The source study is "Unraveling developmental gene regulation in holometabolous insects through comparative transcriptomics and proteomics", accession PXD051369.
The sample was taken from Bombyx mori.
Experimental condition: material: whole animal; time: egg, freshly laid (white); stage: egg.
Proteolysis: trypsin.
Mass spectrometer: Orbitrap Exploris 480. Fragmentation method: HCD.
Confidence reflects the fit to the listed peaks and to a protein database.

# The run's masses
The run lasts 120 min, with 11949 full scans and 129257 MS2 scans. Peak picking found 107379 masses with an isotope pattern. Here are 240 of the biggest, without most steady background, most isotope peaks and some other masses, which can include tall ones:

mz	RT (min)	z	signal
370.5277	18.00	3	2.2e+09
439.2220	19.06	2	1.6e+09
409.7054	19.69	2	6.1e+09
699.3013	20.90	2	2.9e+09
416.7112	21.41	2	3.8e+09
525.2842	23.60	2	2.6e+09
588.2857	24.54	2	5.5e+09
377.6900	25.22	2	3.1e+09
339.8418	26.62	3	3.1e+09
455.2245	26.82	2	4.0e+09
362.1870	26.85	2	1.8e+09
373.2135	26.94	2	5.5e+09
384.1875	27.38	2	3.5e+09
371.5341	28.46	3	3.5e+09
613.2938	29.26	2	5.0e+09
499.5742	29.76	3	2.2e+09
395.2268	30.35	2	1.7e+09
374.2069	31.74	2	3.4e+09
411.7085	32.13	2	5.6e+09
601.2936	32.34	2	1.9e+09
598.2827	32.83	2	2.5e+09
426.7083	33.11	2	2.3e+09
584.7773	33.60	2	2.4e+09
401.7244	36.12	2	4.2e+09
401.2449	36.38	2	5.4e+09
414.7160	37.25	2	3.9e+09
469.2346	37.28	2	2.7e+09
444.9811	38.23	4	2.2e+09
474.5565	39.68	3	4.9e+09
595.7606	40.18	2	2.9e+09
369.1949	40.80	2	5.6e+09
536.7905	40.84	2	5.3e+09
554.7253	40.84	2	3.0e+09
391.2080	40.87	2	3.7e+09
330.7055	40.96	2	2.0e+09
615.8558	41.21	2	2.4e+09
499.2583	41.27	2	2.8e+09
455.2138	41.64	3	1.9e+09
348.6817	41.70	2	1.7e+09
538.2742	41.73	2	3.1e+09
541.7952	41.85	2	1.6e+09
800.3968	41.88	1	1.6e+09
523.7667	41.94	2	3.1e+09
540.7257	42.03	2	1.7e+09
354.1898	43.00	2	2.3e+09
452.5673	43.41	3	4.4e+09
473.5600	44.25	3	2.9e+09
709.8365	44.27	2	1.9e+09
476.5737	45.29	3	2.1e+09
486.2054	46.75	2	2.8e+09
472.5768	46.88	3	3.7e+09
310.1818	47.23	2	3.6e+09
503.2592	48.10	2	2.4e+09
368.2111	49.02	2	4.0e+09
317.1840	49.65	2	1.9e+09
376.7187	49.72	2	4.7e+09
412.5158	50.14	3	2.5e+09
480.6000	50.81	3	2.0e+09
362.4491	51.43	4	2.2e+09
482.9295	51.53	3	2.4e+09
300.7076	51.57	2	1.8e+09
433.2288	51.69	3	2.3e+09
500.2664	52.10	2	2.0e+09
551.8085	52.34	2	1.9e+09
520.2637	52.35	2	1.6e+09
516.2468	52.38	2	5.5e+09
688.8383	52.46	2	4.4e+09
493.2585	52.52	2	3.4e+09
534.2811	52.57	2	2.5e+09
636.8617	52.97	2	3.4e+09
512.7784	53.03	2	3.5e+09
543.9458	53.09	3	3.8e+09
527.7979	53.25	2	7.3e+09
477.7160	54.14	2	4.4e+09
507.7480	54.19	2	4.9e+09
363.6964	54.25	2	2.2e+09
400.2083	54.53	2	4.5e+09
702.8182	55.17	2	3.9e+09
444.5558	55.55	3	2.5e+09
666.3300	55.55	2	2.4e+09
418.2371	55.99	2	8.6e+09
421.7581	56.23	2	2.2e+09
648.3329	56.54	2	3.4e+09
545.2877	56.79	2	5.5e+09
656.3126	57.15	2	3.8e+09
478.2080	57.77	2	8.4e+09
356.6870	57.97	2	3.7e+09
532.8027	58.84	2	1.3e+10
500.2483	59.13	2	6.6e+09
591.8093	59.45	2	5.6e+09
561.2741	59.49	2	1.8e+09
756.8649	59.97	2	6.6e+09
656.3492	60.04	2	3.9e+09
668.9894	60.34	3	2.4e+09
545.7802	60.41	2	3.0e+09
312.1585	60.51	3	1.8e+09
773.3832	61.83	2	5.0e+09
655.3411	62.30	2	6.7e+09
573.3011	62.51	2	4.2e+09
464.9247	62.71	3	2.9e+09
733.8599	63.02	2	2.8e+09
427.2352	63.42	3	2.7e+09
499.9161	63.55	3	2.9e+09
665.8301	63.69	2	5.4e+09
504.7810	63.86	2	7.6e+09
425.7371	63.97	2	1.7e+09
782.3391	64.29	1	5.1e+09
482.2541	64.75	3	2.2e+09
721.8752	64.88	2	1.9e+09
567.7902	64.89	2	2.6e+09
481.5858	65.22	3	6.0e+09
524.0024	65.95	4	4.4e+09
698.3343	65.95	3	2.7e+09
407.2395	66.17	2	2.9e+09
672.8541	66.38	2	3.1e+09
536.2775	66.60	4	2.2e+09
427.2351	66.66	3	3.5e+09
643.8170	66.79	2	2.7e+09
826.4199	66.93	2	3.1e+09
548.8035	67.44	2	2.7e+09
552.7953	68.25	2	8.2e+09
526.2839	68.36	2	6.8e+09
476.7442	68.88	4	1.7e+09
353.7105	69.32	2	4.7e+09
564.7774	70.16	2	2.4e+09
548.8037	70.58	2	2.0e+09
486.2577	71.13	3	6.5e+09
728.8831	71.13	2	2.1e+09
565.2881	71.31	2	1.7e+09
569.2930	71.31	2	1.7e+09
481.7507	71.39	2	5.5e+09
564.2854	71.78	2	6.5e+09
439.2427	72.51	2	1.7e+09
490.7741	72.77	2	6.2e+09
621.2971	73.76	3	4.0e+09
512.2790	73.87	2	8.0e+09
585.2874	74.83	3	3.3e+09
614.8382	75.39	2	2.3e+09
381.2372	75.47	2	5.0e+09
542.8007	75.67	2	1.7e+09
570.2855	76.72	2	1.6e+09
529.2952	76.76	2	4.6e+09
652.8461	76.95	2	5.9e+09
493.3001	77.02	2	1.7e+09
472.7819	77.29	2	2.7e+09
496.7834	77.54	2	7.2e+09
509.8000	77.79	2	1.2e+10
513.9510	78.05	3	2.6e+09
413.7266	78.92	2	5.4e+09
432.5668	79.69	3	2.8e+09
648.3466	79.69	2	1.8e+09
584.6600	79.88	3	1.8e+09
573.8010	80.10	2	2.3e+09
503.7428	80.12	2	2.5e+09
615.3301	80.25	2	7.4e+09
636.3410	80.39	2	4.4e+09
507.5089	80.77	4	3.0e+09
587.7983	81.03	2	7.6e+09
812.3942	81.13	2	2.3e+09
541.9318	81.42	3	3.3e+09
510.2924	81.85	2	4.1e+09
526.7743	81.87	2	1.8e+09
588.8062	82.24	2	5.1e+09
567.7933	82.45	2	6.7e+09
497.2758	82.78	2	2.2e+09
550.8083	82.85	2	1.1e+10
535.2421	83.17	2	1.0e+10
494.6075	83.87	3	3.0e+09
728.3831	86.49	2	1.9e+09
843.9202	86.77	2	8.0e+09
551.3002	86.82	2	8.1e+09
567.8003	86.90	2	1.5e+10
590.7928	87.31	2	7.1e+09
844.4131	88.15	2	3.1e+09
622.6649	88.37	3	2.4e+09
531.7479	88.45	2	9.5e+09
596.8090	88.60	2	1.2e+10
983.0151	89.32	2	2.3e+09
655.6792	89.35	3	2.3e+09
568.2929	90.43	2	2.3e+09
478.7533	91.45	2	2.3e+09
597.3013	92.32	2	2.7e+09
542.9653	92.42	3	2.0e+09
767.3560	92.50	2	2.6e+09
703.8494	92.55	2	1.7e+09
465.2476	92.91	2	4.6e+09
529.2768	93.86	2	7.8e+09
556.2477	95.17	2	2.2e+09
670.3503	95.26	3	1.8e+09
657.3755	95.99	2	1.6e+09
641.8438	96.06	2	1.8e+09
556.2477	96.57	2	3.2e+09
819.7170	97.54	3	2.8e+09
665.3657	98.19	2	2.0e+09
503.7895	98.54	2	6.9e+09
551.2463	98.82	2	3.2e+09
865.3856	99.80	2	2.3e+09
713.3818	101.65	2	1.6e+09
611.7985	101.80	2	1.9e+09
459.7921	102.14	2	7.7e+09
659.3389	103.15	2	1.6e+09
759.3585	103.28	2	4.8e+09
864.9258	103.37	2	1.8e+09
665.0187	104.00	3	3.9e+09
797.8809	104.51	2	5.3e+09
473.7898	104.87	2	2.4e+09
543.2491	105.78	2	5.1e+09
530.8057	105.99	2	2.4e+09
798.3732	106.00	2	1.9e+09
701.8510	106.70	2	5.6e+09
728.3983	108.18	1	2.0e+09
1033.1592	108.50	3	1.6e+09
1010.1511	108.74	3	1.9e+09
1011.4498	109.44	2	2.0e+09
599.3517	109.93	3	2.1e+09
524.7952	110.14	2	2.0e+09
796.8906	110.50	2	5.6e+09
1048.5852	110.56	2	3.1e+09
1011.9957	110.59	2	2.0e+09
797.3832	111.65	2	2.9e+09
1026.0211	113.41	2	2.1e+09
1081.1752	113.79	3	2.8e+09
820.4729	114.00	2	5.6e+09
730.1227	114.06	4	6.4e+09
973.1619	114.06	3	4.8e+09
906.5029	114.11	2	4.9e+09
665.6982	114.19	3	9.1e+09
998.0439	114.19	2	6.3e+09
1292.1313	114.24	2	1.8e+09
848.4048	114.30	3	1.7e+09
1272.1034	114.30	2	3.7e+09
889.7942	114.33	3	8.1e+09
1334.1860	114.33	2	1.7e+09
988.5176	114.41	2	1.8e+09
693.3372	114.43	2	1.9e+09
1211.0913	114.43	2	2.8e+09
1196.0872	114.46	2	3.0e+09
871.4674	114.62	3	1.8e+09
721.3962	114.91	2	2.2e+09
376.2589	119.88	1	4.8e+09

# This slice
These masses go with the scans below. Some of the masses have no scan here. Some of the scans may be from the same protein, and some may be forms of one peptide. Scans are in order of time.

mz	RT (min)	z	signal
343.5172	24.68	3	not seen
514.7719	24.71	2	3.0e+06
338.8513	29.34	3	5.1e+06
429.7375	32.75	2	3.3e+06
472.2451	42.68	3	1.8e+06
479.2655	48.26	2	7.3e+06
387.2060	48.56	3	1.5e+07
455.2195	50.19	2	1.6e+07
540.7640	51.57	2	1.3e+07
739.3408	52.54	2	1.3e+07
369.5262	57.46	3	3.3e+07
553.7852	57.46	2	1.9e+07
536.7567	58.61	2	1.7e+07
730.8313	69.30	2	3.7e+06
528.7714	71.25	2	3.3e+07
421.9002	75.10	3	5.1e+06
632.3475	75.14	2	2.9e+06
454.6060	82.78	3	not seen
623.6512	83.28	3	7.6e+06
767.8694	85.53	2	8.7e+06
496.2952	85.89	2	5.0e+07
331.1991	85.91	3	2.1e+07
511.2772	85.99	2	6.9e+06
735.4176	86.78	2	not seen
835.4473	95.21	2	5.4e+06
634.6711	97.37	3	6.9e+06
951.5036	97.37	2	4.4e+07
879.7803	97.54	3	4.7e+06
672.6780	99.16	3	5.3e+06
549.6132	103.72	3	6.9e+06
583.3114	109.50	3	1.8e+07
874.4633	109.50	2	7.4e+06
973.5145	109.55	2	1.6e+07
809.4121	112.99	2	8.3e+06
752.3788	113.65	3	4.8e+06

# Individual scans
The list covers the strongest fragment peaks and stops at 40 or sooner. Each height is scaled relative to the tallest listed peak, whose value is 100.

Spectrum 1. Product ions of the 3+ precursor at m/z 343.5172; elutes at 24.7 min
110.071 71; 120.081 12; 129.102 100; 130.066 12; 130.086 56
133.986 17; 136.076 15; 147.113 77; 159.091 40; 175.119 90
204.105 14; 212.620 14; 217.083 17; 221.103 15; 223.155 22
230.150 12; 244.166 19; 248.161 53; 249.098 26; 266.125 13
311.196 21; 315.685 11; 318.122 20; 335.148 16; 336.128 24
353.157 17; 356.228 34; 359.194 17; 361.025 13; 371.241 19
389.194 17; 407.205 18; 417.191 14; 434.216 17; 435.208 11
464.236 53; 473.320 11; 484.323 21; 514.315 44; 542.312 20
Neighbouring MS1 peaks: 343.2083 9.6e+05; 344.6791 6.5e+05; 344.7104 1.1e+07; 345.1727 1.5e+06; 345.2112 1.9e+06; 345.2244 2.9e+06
What each peak is: 110.071 is imm. H | 129.102 is y1-H2O | 130.086 is y1-NH3 | 147.113 is y1 | 217.083 is int SE | 230.150 is y2-H2O | 248.161 is y2 | 249.098 is b2-NH3 | 266.125 is b2 | 335.148 is b3-H2O | 336.128 is b3-NH3 | 353.157 is b3 | 359.194 is y3-H2O | 434.216 is b4-H2O | 464.236 is y4
Best hit: QHSVLSETK
Confidence: 99%

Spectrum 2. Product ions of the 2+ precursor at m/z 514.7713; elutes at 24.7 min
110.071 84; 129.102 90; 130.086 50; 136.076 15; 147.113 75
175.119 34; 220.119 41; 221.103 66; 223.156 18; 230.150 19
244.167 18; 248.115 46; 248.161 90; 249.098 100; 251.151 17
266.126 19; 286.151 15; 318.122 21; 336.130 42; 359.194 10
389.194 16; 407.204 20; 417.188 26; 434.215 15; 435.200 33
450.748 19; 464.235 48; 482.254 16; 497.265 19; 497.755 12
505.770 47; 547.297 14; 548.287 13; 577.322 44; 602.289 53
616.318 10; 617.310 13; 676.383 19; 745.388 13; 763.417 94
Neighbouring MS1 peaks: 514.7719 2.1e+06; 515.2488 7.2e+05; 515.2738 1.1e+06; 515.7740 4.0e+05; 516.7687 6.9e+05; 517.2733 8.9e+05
The same neutral mass as scan 1, in a different charge state and at about the same time. Shared peaks include scan 1's b2, y1, y2 and y4.
What each peak is: 110.071 is imm. H | 129.102 is y1-H2O | 130.086 is y1-NH3 | 147.113 is y1 | 230.150 is y2-H2O | 248.115 is b2-H2O | 248.161 is y2 | 249.098 is b2-NH3 | 266.126 is b2 | 336.130 is b3-NH3 | 359.194 is y3-H2O | 434.215 is b4-H2O | 435.200 is b4-NH3 | 450.748 is y8^2 | 464.235 is y4 | 505.770 is p-H2O^2 | 547.297 is b5-H2O | 548.287 is b5-NH3 | 577.322 is y5 | 676.383 is y6 | 763.417 is y7
Best hit: QHSVLSETK
Confidence: 99%

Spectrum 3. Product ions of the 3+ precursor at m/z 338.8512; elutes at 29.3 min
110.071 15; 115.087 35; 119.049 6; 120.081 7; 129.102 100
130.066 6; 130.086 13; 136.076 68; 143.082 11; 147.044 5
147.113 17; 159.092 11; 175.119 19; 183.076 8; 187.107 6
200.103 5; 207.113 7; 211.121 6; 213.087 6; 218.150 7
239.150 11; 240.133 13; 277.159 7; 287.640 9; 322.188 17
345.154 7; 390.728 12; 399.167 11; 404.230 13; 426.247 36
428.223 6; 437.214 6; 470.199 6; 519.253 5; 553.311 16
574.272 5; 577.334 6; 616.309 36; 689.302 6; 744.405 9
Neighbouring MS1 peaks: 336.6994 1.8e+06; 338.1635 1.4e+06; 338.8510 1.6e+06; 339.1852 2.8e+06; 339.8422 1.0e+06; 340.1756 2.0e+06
What each peak is: 115.087 is a2 | 129.102 is y1-H2O | 130.086 is y1-NH3 | 143.082 is b2 | 147.113 is y1 | 159.092 is imm. W | 218.150 is y2 | 240.133 is b5-NH3^2 | 399.167 is int PDW | 404.230 is y3 | 428.223 is y7-NH3^2 | 519.253 is y4 | 616.309 is y5 | 744.405 is y6
Best hit: AAQKPDWAK
Confidence: 99%

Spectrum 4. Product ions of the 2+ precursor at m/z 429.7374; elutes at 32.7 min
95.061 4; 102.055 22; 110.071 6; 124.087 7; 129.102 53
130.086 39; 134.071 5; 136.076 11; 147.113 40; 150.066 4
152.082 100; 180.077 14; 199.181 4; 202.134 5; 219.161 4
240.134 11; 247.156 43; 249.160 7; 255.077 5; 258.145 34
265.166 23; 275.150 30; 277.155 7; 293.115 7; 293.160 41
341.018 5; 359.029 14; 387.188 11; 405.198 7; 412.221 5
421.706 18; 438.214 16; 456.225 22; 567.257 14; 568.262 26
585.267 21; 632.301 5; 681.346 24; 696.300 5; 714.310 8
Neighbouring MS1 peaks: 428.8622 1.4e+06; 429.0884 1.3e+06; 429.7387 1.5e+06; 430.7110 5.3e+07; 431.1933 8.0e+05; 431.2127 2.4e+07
What each peak is: -
Best hit: unknown

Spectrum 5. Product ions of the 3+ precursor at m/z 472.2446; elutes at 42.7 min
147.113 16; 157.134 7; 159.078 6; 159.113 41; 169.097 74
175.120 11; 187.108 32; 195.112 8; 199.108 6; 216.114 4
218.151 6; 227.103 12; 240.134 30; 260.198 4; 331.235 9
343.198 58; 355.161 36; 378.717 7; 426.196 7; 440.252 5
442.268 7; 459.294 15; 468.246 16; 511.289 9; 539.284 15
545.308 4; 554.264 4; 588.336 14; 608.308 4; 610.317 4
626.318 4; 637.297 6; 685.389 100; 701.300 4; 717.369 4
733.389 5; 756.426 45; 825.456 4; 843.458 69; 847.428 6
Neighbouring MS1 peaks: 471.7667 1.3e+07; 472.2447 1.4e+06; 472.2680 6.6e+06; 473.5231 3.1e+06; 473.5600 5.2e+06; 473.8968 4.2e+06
What each peak is: 157.134 is a2 | 175.120 is y1 | 440.252 is a5 | 468.246 is b5
Best hit: ALPEGTEIKDGER
Confidence: 60%
Next best: other 40%
Probable second peptide in the scan: VSAPEQLAK [z=2] - 147.113 is y1 | 187.108 is b2 | 218.151 is y2 | 331.235 is y3 | 459.294 is y4 | 588.336 is y5 | 685.389 is y6 | 756.426 is y7 | 843.458 is y8

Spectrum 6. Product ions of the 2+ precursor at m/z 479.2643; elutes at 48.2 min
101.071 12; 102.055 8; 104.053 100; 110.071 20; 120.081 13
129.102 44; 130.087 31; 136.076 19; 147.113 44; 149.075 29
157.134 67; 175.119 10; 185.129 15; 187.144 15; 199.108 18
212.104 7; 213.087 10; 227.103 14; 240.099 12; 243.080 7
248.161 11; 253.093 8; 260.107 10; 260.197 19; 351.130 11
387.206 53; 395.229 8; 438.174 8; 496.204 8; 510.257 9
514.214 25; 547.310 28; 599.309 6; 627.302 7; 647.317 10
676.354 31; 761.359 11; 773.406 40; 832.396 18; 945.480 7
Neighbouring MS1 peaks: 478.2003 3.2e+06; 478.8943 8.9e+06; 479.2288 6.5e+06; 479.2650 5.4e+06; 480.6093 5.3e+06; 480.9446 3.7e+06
What each peak is: 102.055 is imm. E | 129.102 is y1-H2O | 130.087 is y1-NH3 | 147.113 is y1 | 157.134 is a2 | 185.129 is b2 | 260.197 is y2 | 387.206 is y7^2 | 514.214 is int PEGTE | 547.310 is y5 | 627.302 is int PEGTEI | 676.354 is y6 | 773.406 is y7
Best hit: ALPEGTEIK
Confidence: 99%
Probable second peptide in the scan: MQETLANHDFTK [z=3] - 248.161 is y2 | 260.107 is b2 | 395.229 is y3 | 510.257 is y4 | 647.317 is y5 | 761.359 is y6 | 832.396 is y7 | 945.480 is y8

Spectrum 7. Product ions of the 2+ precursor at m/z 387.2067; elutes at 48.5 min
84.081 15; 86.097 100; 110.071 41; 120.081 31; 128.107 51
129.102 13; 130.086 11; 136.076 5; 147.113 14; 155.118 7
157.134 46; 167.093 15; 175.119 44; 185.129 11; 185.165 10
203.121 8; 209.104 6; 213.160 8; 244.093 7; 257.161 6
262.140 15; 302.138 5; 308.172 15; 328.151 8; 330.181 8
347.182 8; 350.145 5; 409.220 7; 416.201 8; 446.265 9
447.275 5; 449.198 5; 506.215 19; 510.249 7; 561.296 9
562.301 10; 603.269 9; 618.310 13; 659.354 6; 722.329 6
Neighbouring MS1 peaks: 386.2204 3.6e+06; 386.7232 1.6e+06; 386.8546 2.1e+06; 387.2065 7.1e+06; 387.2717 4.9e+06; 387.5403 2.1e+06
What each peak is: 84.081 is imm. K-NH3 | 86.097 is imm. L/I | 129.102 is y1-H2O | 130.086 is y1-NH3 | 147.113 is y1 | 262.140 is y2 | 328.151 is b3 | 446.265 is y4
Best hit: PETAIDK
Confidence: 35%
Next best: other 65%

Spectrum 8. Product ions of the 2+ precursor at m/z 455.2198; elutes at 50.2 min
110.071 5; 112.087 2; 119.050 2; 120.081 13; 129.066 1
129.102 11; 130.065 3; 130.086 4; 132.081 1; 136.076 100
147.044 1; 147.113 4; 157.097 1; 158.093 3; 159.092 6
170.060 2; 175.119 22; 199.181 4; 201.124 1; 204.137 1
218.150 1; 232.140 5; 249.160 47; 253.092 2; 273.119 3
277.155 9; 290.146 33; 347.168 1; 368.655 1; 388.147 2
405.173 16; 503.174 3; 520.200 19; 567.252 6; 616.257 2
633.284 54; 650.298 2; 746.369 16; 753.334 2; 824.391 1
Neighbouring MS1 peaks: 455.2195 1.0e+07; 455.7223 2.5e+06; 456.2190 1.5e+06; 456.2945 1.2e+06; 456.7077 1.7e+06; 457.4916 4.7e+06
What each peak is: 112.087 is imm. R-NH3 | 136.076 is imm. Y | 158.093 is y1-NH3 | 175.119 is y1 | 249.160 is a2 | 273.119 is y2-NH3 | 277.155 is b2 | 290.146 is y2 | 388.147 is y3-NH3 | 405.173 is y3 | 503.174 is y4-NH3 | 520.200 is y4 | 616.257 is y5-NH3 | 633.284 is y5 | 746.369 is y6
Best hit: YLIDDDR
Confidence: 99%

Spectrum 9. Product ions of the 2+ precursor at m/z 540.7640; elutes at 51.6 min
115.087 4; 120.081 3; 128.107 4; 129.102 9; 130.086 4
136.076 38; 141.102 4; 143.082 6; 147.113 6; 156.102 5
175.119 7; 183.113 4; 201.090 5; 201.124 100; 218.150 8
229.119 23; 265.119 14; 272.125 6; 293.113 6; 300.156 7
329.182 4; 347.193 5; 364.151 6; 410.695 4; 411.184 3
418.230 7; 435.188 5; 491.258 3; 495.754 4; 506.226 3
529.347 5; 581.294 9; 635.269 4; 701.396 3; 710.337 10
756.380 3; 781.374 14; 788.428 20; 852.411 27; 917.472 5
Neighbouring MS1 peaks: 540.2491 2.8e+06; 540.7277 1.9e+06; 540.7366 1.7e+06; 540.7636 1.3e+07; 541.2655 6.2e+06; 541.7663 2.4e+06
What each peak is: 115.087 is int AA-CO | 129.102 is y1-H2O | 130.086 is y1-NH3 | 136.076 is imm. Y | 143.082 is int AA | 147.113 is y1 | 201.124 is a2 | 218.150 is y2 | 229.119 is b2 | 272.125 is int AAE | 300.156 is b3 | 329.182 is y3-H2O | 347.193 is y3 | 364.151 is int AEY | 418.230 is y4 | 435.188 is int AAEY | 581.294 is y5 | 710.337 is y6 | 781.374 is y7 | 852.411 is y8
Best hit: DIAAEYAEAK
Confidence: 99%
Probable second peptide in the scan: YESGDILQR [z=2] - 175.119 is y1 | 293.113 is b2 | 529.347 is y4 | 701.396 is y6 | 788.428 is y7 | 917.472 is y8

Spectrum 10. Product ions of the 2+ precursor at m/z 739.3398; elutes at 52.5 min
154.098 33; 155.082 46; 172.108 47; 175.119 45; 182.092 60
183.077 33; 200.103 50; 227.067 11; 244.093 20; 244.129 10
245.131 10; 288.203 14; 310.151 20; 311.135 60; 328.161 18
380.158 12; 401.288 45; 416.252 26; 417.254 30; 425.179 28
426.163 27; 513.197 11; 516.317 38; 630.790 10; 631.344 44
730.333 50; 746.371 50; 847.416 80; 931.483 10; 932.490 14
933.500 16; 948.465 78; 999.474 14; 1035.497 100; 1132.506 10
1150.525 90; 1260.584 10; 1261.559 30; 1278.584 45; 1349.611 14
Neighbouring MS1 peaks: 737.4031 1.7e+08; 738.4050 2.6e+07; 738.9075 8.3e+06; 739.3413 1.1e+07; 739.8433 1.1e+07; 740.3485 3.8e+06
What each peak is: 172.108 is a2 | 175.119 is y1 | 182.092 is b2-H2O | 183.077 is b2-NH3 | 200.103 is b2 | 244.093 is int QD | 288.203 is y2 | 310.151 is b3-H2O | 311.135 is b3-NH3 | 328.161 is b3 | 401.288 is y3 | 425.179 is b4-H2O | 426.163 is b4-NH3 | 513.197 is b5-NH3 | 516.317 is y4 | 630.790 is y11-H2O^2 | 631.344 is y5 | 730.333 is p-H2O^2 | 746.371 is y6 | 847.416 is y7 | 948.465 is y8 | 1035.497 is y9 | 1132.506 is y10-H2O | 1150.525 is y10 | 1260.584 is y11-H2O | 1261.559 is y11-NH3 | 1278.584 is y11 | 1349.611 is y12
Best hit: QAQDSTTDDDLLR
Confidence: 99%

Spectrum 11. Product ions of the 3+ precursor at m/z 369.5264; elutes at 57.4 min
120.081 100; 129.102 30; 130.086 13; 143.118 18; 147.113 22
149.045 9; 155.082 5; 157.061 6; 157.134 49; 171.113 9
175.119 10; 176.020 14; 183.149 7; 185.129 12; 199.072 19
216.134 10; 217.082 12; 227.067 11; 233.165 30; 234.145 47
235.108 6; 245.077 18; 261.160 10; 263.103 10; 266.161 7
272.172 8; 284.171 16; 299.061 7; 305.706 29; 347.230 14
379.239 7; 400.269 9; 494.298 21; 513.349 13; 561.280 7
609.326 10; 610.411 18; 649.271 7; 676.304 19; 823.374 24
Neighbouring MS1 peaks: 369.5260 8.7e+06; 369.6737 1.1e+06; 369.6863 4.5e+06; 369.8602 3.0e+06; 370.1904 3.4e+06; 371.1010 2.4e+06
What each peak is: 120.081 is imm. F | 129.102 is y1-H2O | 130.086 is y1-NH3 | 143.118 is a2 | 147.113 is y1 | 171.113 is b2 | 266.161 is y2-H2O | 284.171 is y2 | 561.280 is y4 | 676.304 is y5 | 823.374 is y6
Best hit: VALFDNYHK
Confidence: 99%

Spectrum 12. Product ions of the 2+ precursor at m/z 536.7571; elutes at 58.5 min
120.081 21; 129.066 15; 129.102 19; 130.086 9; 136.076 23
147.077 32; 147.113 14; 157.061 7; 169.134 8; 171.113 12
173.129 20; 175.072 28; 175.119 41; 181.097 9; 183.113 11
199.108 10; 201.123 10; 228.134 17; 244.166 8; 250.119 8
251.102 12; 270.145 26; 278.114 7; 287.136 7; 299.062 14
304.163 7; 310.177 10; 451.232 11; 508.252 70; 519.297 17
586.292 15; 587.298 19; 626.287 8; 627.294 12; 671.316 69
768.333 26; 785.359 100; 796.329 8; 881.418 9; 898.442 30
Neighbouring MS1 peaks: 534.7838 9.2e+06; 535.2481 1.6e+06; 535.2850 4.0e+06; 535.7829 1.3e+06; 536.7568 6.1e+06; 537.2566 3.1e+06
What each peak is: 120.081 is imm. F | 136.076 is imm. Y | 147.077 is a2 | 157.061 is b2-H2O | 173.129 is int SL-CO | 175.072 is b2 | 175.119 is y1 | 183.113 is int SL-H2O | 201.123 is int SL | 228.134 is int LN | 250.119 is int NY-CO | 270.145 is b3-H2O | 278.114 is int NY | 287.136 is y2-NH3 | 304.163 is y2 | 451.232 is y3 | 508.252 is y4 | 671.316 is y5 | 768.333 is y6-NH3 | 785.359 is y6 | 881.418 is y7-NH3 | 898.442 is y7
Best hit: SSLNYGFER
Confidence: 99%

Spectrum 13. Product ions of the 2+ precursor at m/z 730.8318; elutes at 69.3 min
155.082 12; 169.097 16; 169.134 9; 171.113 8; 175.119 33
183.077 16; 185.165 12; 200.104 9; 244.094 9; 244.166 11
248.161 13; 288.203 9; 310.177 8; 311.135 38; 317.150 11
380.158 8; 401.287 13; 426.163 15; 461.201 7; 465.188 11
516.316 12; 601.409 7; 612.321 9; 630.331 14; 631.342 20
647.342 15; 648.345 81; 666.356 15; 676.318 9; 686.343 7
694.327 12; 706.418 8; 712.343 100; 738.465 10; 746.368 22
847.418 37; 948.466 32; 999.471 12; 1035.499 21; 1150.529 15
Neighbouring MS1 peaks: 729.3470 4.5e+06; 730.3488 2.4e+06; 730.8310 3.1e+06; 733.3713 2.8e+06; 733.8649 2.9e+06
Relative to scan 10, this peptide measures about 17.02 Da lighter. The peaks in common include that scan's y3, y4, y5, y6, y7, y8, y9 and y10.
What each peak is: 155.082 is a2 | 175.119 is y1 | 183.077 is b2 | 200.104 is int AQ | 244.094 is int QD | 288.203 is y2 | 311.135 is b3 | 401.287 is y3 | 426.163 is b4 | 516.316 is y4 | 631.342 is y5 | 746.368 is y6 | 847.418 is y7 | 948.466 is y8 | 1035.499 is y9 | 1150.529 is y10
Best hit: (pyro)-QAQDSTTDDDLLR
Confidence: 99%

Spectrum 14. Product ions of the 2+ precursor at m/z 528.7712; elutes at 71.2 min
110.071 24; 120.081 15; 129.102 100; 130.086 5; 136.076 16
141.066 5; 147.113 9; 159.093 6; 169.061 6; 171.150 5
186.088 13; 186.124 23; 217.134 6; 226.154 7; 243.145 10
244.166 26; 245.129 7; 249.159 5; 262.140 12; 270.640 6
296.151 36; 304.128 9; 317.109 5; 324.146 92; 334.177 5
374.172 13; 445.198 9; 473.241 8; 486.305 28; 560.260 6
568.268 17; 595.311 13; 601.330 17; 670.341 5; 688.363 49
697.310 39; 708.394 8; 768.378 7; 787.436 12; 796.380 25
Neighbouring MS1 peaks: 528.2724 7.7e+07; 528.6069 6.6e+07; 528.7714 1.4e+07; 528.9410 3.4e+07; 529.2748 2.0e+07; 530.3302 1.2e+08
What each peak is: 129.102 is y1-H2O | 130.086 is y1-NH3 | 136.076 is imm. Y | 147.113 is y1 | 169.061 is b2-NH3 | 186.088 is b2 | 262.140 is y2 | 595.311 is y5 | 708.394 is y6
Best hit: ANYLGYIDK
Confidence: 90%
Probable second peptide in the scan: HWPFEVVSDGGKPK [z=3] - 244.166 is y2 | 324.146 is b2 | 486.305 is y5 | 568.268 is b4 | 601.330 is y6 | 688.363 is y7 | 697.310 is b5 | 787.436 is y8 | 796.380 is b6

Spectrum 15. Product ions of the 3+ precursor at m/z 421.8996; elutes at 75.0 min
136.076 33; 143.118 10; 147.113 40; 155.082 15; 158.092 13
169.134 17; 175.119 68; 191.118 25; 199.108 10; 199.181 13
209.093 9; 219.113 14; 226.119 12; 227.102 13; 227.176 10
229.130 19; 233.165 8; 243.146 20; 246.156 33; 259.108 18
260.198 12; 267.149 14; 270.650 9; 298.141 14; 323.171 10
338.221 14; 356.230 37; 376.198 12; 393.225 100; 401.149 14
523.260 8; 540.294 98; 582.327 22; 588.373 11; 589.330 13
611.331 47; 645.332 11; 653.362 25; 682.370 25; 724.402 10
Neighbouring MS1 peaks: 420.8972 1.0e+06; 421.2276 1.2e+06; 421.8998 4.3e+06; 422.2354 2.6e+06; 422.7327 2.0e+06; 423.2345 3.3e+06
What each peak is: 158.092 is y1-NH3 | 175.119 is y1 | 191.118 is int AF-CO | 199.108 is int PE-CO | 209.093 is int PE-H2O | 219.113 is int AF | 226.119 is b2-NH3 | 227.102 is int PE | 229.130 is y2-NH3 | 243.146 is b2 | 246.156 is y2 | 270.650 is y4^2 | 298.141 is int PEA | 338.221 is b3-H2O | 356.230 is b3 | 376.198 is y3-NH3 | 393.225 is y3 | 540.294 is y4 | 582.327 is b5 | 611.331 is y5 | 653.362 is b6 | 682.370 is y6 | 724.402 is b7
Best hit: NKLPEAAFFAR
Confidence: 99%

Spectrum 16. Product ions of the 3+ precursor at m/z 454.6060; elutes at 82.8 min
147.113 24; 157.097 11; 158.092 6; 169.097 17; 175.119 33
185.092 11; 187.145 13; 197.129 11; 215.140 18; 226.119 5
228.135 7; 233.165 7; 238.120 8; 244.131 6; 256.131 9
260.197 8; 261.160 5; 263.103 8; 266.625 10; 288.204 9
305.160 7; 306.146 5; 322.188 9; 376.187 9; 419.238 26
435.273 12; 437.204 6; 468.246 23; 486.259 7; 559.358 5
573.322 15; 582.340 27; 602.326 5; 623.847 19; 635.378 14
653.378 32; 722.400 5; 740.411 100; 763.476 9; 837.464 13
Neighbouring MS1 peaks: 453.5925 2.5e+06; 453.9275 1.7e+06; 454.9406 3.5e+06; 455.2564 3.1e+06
What each peak is: 147.113 is y1 | 187.145 is y3^2 | 215.140 is a2 | 260.197 is y2 | 376.187 is int DFL | 468.246 is b4-H2O | 486.259 is b4 | 635.378 is y5 | 763.476 is y6
Best hit: EIKDIKDFLIK
Confidence: 99%

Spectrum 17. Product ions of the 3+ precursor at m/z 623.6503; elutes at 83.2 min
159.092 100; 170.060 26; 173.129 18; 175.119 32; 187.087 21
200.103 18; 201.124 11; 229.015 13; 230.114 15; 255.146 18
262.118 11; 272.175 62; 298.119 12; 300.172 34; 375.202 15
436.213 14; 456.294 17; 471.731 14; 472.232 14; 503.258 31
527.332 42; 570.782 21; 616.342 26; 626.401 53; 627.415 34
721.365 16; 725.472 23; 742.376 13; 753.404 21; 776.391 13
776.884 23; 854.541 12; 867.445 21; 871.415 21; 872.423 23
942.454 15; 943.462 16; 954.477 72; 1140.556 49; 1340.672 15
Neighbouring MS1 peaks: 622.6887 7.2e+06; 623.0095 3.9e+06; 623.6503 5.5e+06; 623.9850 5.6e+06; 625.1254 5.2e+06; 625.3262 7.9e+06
What each peak is: 159.092 is imm. W | 173.129 is int SL-CO | 175.119 is y1 | 200.103 is int QA | 201.124 is int SL | 230.114 is int QT | 272.175 is a2 | 300.172 is b2 | 375.202 is y3 | 503.258 is y4 | 570.782 is y9^2 | 616.342 is y5 | 721.365 is y12^2 | 753.404 is y6 | 776.391 is y13-H2O^2 | 776.884 is y13-NH3^2 | 867.445 is y7 | 954.477 is y8 | 1140.556 is y9 | 1340.672 is y11
Best hit: IWQTSLWSNHIQAER
Confidence: 99%

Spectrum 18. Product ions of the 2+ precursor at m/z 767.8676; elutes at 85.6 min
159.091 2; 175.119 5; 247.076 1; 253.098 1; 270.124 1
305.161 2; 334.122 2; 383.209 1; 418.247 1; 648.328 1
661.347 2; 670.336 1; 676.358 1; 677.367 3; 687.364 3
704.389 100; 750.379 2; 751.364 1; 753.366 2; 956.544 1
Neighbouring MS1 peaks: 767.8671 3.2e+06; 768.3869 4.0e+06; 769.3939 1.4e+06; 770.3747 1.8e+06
What each peak is: 247.076 is b2 | 956.544 is y9
Best hit: MDMSNPEAVLQATK
Confidence: 60%
Next best: other 40%

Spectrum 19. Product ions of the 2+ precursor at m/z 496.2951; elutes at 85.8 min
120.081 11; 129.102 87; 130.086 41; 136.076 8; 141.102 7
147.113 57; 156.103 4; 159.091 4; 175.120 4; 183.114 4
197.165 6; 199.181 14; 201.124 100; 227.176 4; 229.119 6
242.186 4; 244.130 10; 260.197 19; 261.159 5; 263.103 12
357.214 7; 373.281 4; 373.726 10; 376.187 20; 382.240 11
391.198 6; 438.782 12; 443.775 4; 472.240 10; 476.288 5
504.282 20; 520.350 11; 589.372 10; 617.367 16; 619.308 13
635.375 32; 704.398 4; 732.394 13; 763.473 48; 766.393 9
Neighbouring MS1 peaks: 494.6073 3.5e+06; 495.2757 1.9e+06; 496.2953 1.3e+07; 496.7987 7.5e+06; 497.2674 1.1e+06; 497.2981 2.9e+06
Against scan 16, this peptide measures about 370.22 Da lighter. The peaks in common include that scan's y1, y2, y5 and y6.
What each peak is: 120.081 is imm. F | 129.102 is y1-H2O | 130.086 is y1-NH3 | 147.113 is y1 | 199.181 is int LI-CO | 201.124 is a2 | 227.176 is int LI | 229.119 is b2 | 242.186 is y2-H2O | 244.130 is int KD | 260.197 is y2 | 261.159 is int FL | 263.103 is int DF | 357.214 is b3 | 373.281 is y3 | 373.726 is y6-NH3^2 | 376.187 is int DFL | 382.240 is y6^2 | 391.198 is int KDF | 438.782 is y7^2 | 472.240 is b4 | 504.282 is int IKDF | 520.350 is y4 | 617.367 is y5-H2O | 619.308 is b5 | 635.375 is y5 | 704.398 is a6 | 732.394 is b6 | 763.473 is y6
Best hit: DIKDFLIK
Confidence: 99%

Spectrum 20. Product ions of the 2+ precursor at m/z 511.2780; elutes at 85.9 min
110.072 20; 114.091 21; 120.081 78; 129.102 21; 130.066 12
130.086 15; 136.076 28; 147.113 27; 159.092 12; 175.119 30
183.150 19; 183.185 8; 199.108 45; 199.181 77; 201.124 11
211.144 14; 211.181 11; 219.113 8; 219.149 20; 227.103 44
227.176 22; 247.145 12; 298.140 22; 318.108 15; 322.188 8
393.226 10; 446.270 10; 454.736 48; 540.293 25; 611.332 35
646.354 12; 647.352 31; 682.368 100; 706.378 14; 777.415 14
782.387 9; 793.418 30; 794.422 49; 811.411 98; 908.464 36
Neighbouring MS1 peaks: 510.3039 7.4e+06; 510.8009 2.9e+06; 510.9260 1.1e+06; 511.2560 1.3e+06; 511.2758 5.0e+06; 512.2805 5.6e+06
Compared with scan 15, this peptide measures about 242.14 Da lighter. Shared peaks include scan 15's y1, y3, y4, y5 and y6.
What each peak is: 120.081 is imm. F | 175.119 is y1 | 183.150 is a2 | 199.108 is int PE-CO | 211.144 is b2 | 219.113 is int AF | 227.103 is int PE | 298.140 is int PEA | 393.226 is y3 | 454.736 is y8^2 | 540.293 is y4 | 611.332 is y5 | 682.368 is y6 | 811.411 is y7 | 908.464 is y8
Best hit: LPEAAFFAR
Confidence: 99%

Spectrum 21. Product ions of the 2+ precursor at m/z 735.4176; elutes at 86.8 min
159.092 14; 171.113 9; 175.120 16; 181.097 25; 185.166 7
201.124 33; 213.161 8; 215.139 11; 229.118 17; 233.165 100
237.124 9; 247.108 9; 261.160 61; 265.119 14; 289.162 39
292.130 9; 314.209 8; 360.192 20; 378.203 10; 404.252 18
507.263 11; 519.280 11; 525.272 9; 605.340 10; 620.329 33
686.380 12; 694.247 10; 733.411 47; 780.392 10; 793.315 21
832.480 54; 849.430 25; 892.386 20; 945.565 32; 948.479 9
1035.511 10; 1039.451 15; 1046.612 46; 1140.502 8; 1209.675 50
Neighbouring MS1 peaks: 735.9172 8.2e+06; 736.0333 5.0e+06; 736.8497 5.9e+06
What each peak is: 185.166 is int LV-CO | 213.161 is int LV | 215.139 is int TL | 233.165 is a2 | 237.124 is int YT-CO | 247.108 is int YT-H2O | 261.160 is b2 | 265.119 is int YT | 314.209 is int TLV | 360.192 is int LYT-H2O | 378.203 is int LYT | 404.252 is y3 | 507.263 is b4-H2O | 519.280 is y4 | 525.272 is b4 | 605.340 is y10^2 | 620.329 is y5 | 733.411 is y6 | 832.480 is y7 | 945.565 is y8 | 1046.612 is y9 | 1209.675 is y10
Best hit: FLYTLVITDKEK
Confidence: 99%

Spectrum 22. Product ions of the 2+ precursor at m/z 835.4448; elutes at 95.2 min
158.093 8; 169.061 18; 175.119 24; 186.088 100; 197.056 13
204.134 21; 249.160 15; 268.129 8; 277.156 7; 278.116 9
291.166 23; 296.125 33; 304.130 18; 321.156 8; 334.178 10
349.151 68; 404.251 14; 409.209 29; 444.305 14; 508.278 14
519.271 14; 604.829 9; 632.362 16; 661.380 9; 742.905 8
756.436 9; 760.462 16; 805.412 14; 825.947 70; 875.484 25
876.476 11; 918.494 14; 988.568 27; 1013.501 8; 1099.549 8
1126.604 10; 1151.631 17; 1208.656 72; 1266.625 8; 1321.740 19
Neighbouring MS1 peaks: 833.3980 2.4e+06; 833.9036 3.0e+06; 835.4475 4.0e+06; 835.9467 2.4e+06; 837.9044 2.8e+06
Relative to scan 14, this peptide measures about 613.35 Da heavier. Recurring here: that scan's b2. Shifted by that mass: scan 14's y1 to 760.462 (y7 here), y2 to 875.484 (y8 here), y5 to 1208.656 (y11 here), y6 to 1321.740 (y12 here).
What each peak is: 158.093 is a2 | 169.061 is b2-NH3 | 186.088 is b2 | 204.134 is y2 | 249.160 is int YL-CO | 277.156 is int YL | 278.116 is int NY | 291.166 is y3 | 321.156 is a3 | 334.178 is int YLG | 349.151 is b3 | 404.251 is y4 | 604.829 is y11^2 | 632.362 is y6 | 742.905 is y13^2 | 760.462 is y7 | 875.484 is y8 | 988.568 is y9 | 1208.656 is y11 | 1321.740 is y12
Best hit: ANYLGYIDKLDLSGK
Confidence: 99%

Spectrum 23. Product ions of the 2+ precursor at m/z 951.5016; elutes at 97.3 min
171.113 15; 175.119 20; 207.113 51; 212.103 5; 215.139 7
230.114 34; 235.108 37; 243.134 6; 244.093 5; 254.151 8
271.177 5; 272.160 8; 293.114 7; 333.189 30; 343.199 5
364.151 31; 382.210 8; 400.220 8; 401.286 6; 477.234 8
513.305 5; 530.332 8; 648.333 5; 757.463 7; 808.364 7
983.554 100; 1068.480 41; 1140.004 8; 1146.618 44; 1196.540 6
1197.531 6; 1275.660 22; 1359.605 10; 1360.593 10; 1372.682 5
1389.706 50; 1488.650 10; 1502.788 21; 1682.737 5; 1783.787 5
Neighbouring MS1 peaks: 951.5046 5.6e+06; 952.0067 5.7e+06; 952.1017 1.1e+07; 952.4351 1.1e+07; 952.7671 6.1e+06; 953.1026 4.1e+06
What each peak is: 171.113 is b2 | 175.119 is y1 | 212.103 is int TQ-H2O | 215.139 is int IT | 230.114 is int TQ | 243.134 is int EL | 244.093 is int NE | 254.151 is b3-H2O | 271.177 is y2-NH3 | 272.160 is b3 | 293.114 is int EY | 343.199 is int ITQ | 382.210 is b4-H2O | 400.220 is b4 | 401.286 is y3 | 513.305 is b5 | 530.332 is y4 | 757.463 is y6 | 983.554 is y8 | 1146.618 is y9 | 1275.660 is y10 | 1372.682 is b12 | 1389.706 is y11 | 1502.788 is y12
Best hit: GITQLNEYPEQVELLR
Confidence: 99%
Probable second peptide in the scan: AYELVANYFTGHQYQPYC(cam)SIDGTR [z=3] - 235.108 is b2 | 333.189 is y3 | 364.151 is b3 | 477.234 is b4 | 648.333 is y6 | 808.364 is y7 | 1068.480 is y9 | 1196.540 is y10 | 1359.605 is y11

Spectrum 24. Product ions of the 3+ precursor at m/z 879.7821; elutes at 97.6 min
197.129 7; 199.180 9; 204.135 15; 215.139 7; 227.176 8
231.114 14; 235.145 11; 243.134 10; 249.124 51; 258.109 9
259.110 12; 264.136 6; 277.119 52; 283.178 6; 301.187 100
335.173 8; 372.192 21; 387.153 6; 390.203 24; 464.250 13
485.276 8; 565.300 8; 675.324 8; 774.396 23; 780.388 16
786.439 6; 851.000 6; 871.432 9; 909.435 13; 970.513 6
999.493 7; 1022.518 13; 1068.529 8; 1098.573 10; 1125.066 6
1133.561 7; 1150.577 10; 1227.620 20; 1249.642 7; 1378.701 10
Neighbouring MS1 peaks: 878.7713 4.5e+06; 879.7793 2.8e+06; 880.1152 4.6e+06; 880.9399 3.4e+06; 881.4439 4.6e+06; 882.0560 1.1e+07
What each peak is: 199.180 is int LL-CO | 204.135 is y2 | 215.139 is int LE-CO | 227.176 is int LL | 243.134 is int LE | 249.124 is a2 | 258.109 is int EQ | 259.110 is b2-H2O | 277.119 is b2 | 283.178 is y3-H2O | 301.187 is y3 | 372.192 is b3-H2O | 387.153 is int EQE | 390.203 is b3 | 464.250 is y4 | 485.276 is b4-H2O | 565.300 is y5 | 780.388 is y7 | 909.435 is y8 | 1022.518 is y9 | 1150.577 is y10 | 1249.642 is y11
Best hit: EFLLEQEELKEVQLESQTYPGK
Confidence: 99%

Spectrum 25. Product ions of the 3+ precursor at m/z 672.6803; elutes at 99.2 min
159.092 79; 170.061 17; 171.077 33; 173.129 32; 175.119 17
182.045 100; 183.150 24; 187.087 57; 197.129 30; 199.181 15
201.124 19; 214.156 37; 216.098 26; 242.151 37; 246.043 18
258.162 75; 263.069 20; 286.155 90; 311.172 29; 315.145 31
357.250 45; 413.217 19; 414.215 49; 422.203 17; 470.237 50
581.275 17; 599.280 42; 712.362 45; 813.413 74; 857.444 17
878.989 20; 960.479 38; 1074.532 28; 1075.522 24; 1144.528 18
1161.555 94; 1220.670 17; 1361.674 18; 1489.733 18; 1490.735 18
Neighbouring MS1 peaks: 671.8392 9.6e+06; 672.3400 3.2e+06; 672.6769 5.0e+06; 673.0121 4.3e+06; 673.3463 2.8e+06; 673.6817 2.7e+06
What each peak is: 159.092 is imm. W | 173.129 is int SI-CO | 201.124 is int SI | 214.156 is int QL-CO | 216.098 is int GAS | 242.151 is int QL | 258.162 is a2 | 286.155 is b2 | 315.145 is int WQ | 413.217 is y3 | 414.215 is b3 | 470.237 is y4 | 599.280 is y5 | 712.362 is y6 | 813.413 is y7 | 960.479 is y8 | 1074.532 is y9 | 1144.528 is y10-NH3 | 1161.555 is y10 | 1361.674 is y12 | 1489.733 is y14 | 1490.735 is y14 iso1
Best hit: VWQLGASISNFTLEGHEK
Confidence: 99%

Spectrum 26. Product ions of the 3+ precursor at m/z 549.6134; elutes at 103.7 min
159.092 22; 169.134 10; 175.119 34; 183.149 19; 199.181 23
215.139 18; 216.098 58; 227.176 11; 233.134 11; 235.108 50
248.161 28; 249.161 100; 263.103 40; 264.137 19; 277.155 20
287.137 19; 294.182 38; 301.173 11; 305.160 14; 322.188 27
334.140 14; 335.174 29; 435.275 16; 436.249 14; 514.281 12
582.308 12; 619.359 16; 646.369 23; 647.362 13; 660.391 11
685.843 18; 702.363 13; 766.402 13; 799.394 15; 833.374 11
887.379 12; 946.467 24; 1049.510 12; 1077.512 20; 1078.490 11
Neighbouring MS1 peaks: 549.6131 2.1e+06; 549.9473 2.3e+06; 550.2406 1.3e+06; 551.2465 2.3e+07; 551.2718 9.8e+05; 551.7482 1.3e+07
What each peak is: 249.161 is a2 | 277.155 is b2 | 294.182 is y2 | 514.281 is y8^2 | 685.843 is y11^2
Best hit: YLIDDDRAIFMFK
Confidence: 90%

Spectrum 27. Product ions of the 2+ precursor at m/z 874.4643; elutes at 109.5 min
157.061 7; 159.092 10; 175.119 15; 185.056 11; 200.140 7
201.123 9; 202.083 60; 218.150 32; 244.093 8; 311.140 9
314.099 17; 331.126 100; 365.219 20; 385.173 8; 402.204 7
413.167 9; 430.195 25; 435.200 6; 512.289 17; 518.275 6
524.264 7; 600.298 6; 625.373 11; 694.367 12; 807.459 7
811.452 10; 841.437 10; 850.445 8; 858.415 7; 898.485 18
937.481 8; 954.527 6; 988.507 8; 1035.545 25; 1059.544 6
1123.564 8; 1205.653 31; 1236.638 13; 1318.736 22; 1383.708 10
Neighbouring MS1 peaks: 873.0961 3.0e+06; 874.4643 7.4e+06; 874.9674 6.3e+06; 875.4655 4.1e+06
What each peak is: 159.092 is imm. W | 185.056 is b2-NH3 | 200.140 is y2-H2O | 201.123 is y2-NH3 | 202.083 is b2 | 218.150 is y2 | 244.093 is int NE | 314.099 is b3-NH3 | 331.126 is b3 | 365.219 is y3 | 413.167 is b4-NH3 | 430.195 is b4 | 512.289 is y4 | 518.275 is y8^2 | 524.264 is int LHSW | 600.298 is b6 | 625.373 is y5 | 811.452 is y6 | 850.445 is b8 | 898.485 is y7 | 937.481 is b9 | 1035.545 is y8 | 1123.564 is b10 | 1205.653 is y10 | 1236.638 is b11 | 1318.736 is y11 | 1383.708 is b12
Best hit: SNEVLGLHSWLFFAK
Confidence: 99%

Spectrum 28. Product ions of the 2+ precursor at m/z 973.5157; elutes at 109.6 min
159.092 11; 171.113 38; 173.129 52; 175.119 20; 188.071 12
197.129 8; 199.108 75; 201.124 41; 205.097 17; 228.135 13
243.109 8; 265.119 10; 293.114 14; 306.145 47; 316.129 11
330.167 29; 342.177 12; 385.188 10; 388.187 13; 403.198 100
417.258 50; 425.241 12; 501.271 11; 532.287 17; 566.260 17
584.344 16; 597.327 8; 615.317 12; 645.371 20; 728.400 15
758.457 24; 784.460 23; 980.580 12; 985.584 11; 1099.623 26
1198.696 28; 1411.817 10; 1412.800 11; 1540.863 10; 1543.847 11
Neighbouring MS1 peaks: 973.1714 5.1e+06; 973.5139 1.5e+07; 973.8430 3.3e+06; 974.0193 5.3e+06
What each peak is: 159.092 is imm. W | 173.129 is a2 | 201.124 is b2 | 205.097 is y1 | 306.145 is y2 | 330.167 is int IDT | 385.188 is y3-H2O | 403.198 is y3 | 425.241 is int PVID | 566.260 is y4 | 597.327 is int PVIDTA | 784.460 is b7 | 980.580 is b9 | 1543.847 is b14
Best hit: SIKVENLPVIDTAYPTW
Confidence: 90%

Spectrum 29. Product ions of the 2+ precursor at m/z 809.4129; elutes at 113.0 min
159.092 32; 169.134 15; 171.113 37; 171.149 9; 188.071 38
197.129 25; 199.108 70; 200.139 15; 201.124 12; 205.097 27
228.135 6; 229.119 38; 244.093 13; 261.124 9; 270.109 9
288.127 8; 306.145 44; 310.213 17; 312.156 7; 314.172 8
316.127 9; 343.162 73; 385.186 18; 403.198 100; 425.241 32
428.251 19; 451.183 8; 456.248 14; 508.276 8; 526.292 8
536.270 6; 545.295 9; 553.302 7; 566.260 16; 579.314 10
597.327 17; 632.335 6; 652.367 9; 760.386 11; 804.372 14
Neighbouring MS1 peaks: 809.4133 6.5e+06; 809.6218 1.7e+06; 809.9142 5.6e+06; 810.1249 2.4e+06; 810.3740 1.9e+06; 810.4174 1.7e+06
Against scan 28, the neutral mass is about 328.21 Da lighter. Recurring here: that scan's y1, y2, y3 and y4. Moved by the same mass: scan 28's b7 to 456.248 (b4 here), b9 to 652.367 (b6 here).
What each peak is: 159.092 is imm. W | 169.134 is int PV-CO | 171.113 is int PT-CO | 197.129 is int PV | 199.108 is int PT | 200.139 is int NL-CO | 201.124 is a2 | 205.097 is y1 | 228.135 is int NL | 229.119 is b2 | 244.093 is int EN | 261.124 is int YP | 306.145 is y2 | 310.213 is int LPV | 343.162 is b3 | 385.186 is y3-H2O | 403.198 is y3 | 425.241 is int PVID | 428.251 is a4 | 451.183 is int DTAY | 456.248 is b4 | 536.270 is b5-NH3 | 553.302 is b5 | 566.260 is y4 | 597.327 is int PVIDTA | 652.367 is b6
Best hit: VENLPVIDTAYPTW
Confidence: 99%

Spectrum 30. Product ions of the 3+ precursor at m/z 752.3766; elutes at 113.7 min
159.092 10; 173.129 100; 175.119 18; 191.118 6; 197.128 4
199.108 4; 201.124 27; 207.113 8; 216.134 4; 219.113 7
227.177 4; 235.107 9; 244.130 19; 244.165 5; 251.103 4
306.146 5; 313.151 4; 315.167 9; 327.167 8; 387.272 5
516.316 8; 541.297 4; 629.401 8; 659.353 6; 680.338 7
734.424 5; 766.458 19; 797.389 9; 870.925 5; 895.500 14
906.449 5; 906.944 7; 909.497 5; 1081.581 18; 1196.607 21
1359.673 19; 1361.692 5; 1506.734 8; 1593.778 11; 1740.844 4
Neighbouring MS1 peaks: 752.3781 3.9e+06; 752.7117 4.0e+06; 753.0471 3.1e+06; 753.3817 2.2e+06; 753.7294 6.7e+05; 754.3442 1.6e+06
What each peak is: 159.092 is imm. W | 173.129 is a2 | 175.119 is y1 | 191.118 is int AF-CO | 201.124 is b2 | 207.113 is int FS-CO | 219.113 is int AF | 235.107 is int FS | 244.130 is int SGV | 306.146 is int AFS | 315.167 is int SGVA | 327.167 is b4-H2O | 387.272 is y3 | 516.316 is y4 | 541.297 is y8^2 | 629.401 is y5 | 680.338 is y10^2 | 766.458 is y6 | 797.389 is y12^2 | 870.925 is y13^2 | 895.500 is y7 | 906.449 is y14^2 | 906.944 is y14^2 iso1 | 1081.581 is y8 | 1196.607 is y9 | 1359.673 is y10 | 1506.734 is y11 | 1593.778 is y12 | 1740.844 is y13
Best hit: SISGVAFSFYDWEHLELVR
Confidence: 99%

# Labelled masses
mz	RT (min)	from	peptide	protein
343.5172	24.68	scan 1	QHSVLSETK	EndoU domain-containing protein (A0A8R2APU2)
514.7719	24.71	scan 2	QHSVLSETK	EndoU domain-containing protein (A0A8R2APU2)
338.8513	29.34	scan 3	AAQKPDWAK	LDLR chaperone boca (A0A8R2AQU8)
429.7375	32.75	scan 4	unassigned	-
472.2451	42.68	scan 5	ALPEGTEIKDGER (uncertain)	Coatomer subunit beta' (A0A8R2C5D3), if the peptide is right
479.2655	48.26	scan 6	ALPEGTEIK	Coatomer subunit beta' (A0A8R2C5D3)
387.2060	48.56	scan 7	PETAIDK (only a guess)	-
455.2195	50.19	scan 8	YLIDDDR	LDLR chaperone boca (A0A8R2AQU8)
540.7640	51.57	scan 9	DIAAEYAEAK	Coatomer subunit beta' (A0A8R2C5D3)
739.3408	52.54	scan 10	QAQDSTTDDDLLR	EndoU domain-containing protein (A0A8R2APU2)
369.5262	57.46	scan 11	VALFDNYHK	EndoU domain-containing protein (A0A8R2APU2)
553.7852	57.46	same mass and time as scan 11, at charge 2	VALFDNYHK	EndoU domain-containing protein (A0A8R2APU2)
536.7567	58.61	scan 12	SSLNYGFER	Coatomer subunit beta' (A0A8R2C5D3)
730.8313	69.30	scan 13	(pyro)-QAQDSTTDDDLLR	EndoU domain-containing protein (A0A8R2APU2)
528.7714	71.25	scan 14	ANYLGYIDK	EndoU domain-containing protein (A0A8R2APU2)
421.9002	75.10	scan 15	NKLPEAAFFAR	Coatomer subunit beta' (A0A8R2C5D3)
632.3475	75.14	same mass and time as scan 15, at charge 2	NKLPEAAFFAR	Coatomer subunit beta' (A0A8R2C5D3)
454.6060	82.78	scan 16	EIKDIKDFLIK	RpL38
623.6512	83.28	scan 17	IWQTSLWSNHIQAER	LDLR chaperone boca (A0A8R2AQU8)
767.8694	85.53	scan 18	MDMSNPEAVLQATK (uncertain)	LDLR chaperone boca (A0A8R2AQU8), if the peptide is right
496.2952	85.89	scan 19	DIKDFLIK	RpL38
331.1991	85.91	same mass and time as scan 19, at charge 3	DIKDFLIK	RpL38
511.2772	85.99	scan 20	LPEAAFFAR	Coatomer subunit beta' (A0A8R2C5D3)
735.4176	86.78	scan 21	FLYTLVITDKEK	RpL38
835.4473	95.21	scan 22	ANYLGYIDKLDLSGK	EndoU domain-containing protein (A0A8R2APU2)
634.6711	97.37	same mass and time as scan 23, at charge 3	GITQLNEYPEQVELLR	EndoU domain-containing protein (A0A8R2APU2)
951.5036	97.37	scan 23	GITQLNEYPEQVELLR	EndoU domain-containing protein (A0A8R2APU2)
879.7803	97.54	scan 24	EFLLEQEELKEVQLESQTYPGK	LDLR chaperone boca (A0A8R2AQU8)
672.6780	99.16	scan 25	VWQLGASISNFTLEGHEK	Coatomer subunit beta' (A0A8R2C5D3)
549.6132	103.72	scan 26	YLIDDDRAIFMFK	LDLR chaperone boca (A0A8R2AQU8)
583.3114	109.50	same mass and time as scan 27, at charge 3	SNEVLGLHSWLFFAK	EndoU domain-containing protein (A0A8R2APU2)
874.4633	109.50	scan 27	SNEVLGLHSWLFFAK	EndoU domain-containing protein (A0A8R2APU2)
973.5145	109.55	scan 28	SIKVENLPVIDTAYPTW	EndoU domain-containing protein (A0A8R2APU2)
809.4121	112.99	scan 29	VENLPVIDTAYPTW	EndoU domain-containing protein (A0A8R2APU2)
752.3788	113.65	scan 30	SISGVAFSFYDWEHLELVR	Coatomer subunit beta' (A0A8R2C5D3)

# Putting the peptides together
- Scans 1, 2, 10, 11, 13, 14, 22, 23, 27, 28 and 29: 9 peptides of EndoU domain-containing protein (101740108, A0A8R2APU2). These scans cover residues 76-88, 143-151, 191-206, 237-251, 258-272, 278-286 and 333-349 of its 349 residues.
- Scans 3, 8, 17, 24 and 26: 5 peptides of LDLR chaperone boca (101745690, A0A8R2AQU8). These scans cover residues 21-29, 113-140 and 150-171 of its 184 residues. Scan 18 may belong here too.
- Scans 6, 9, 12, 15, 20, 25 and 30: 7 peptides of Coatomer subunit beta' (100379187, A0A8R2C5D3). These scans cover residues 169-186, 265-273, 330-338, 449-467, 766-776 and 854-863 of its 939 residues. Scan 5 may belong here too.
- Scans 16, 19 and 21: 3 peptides of Large ribosomal subunit protein eL38 (RpL38, Q5UAP8). These scans cover residues 4-14 and 41-52 of its 70 residues.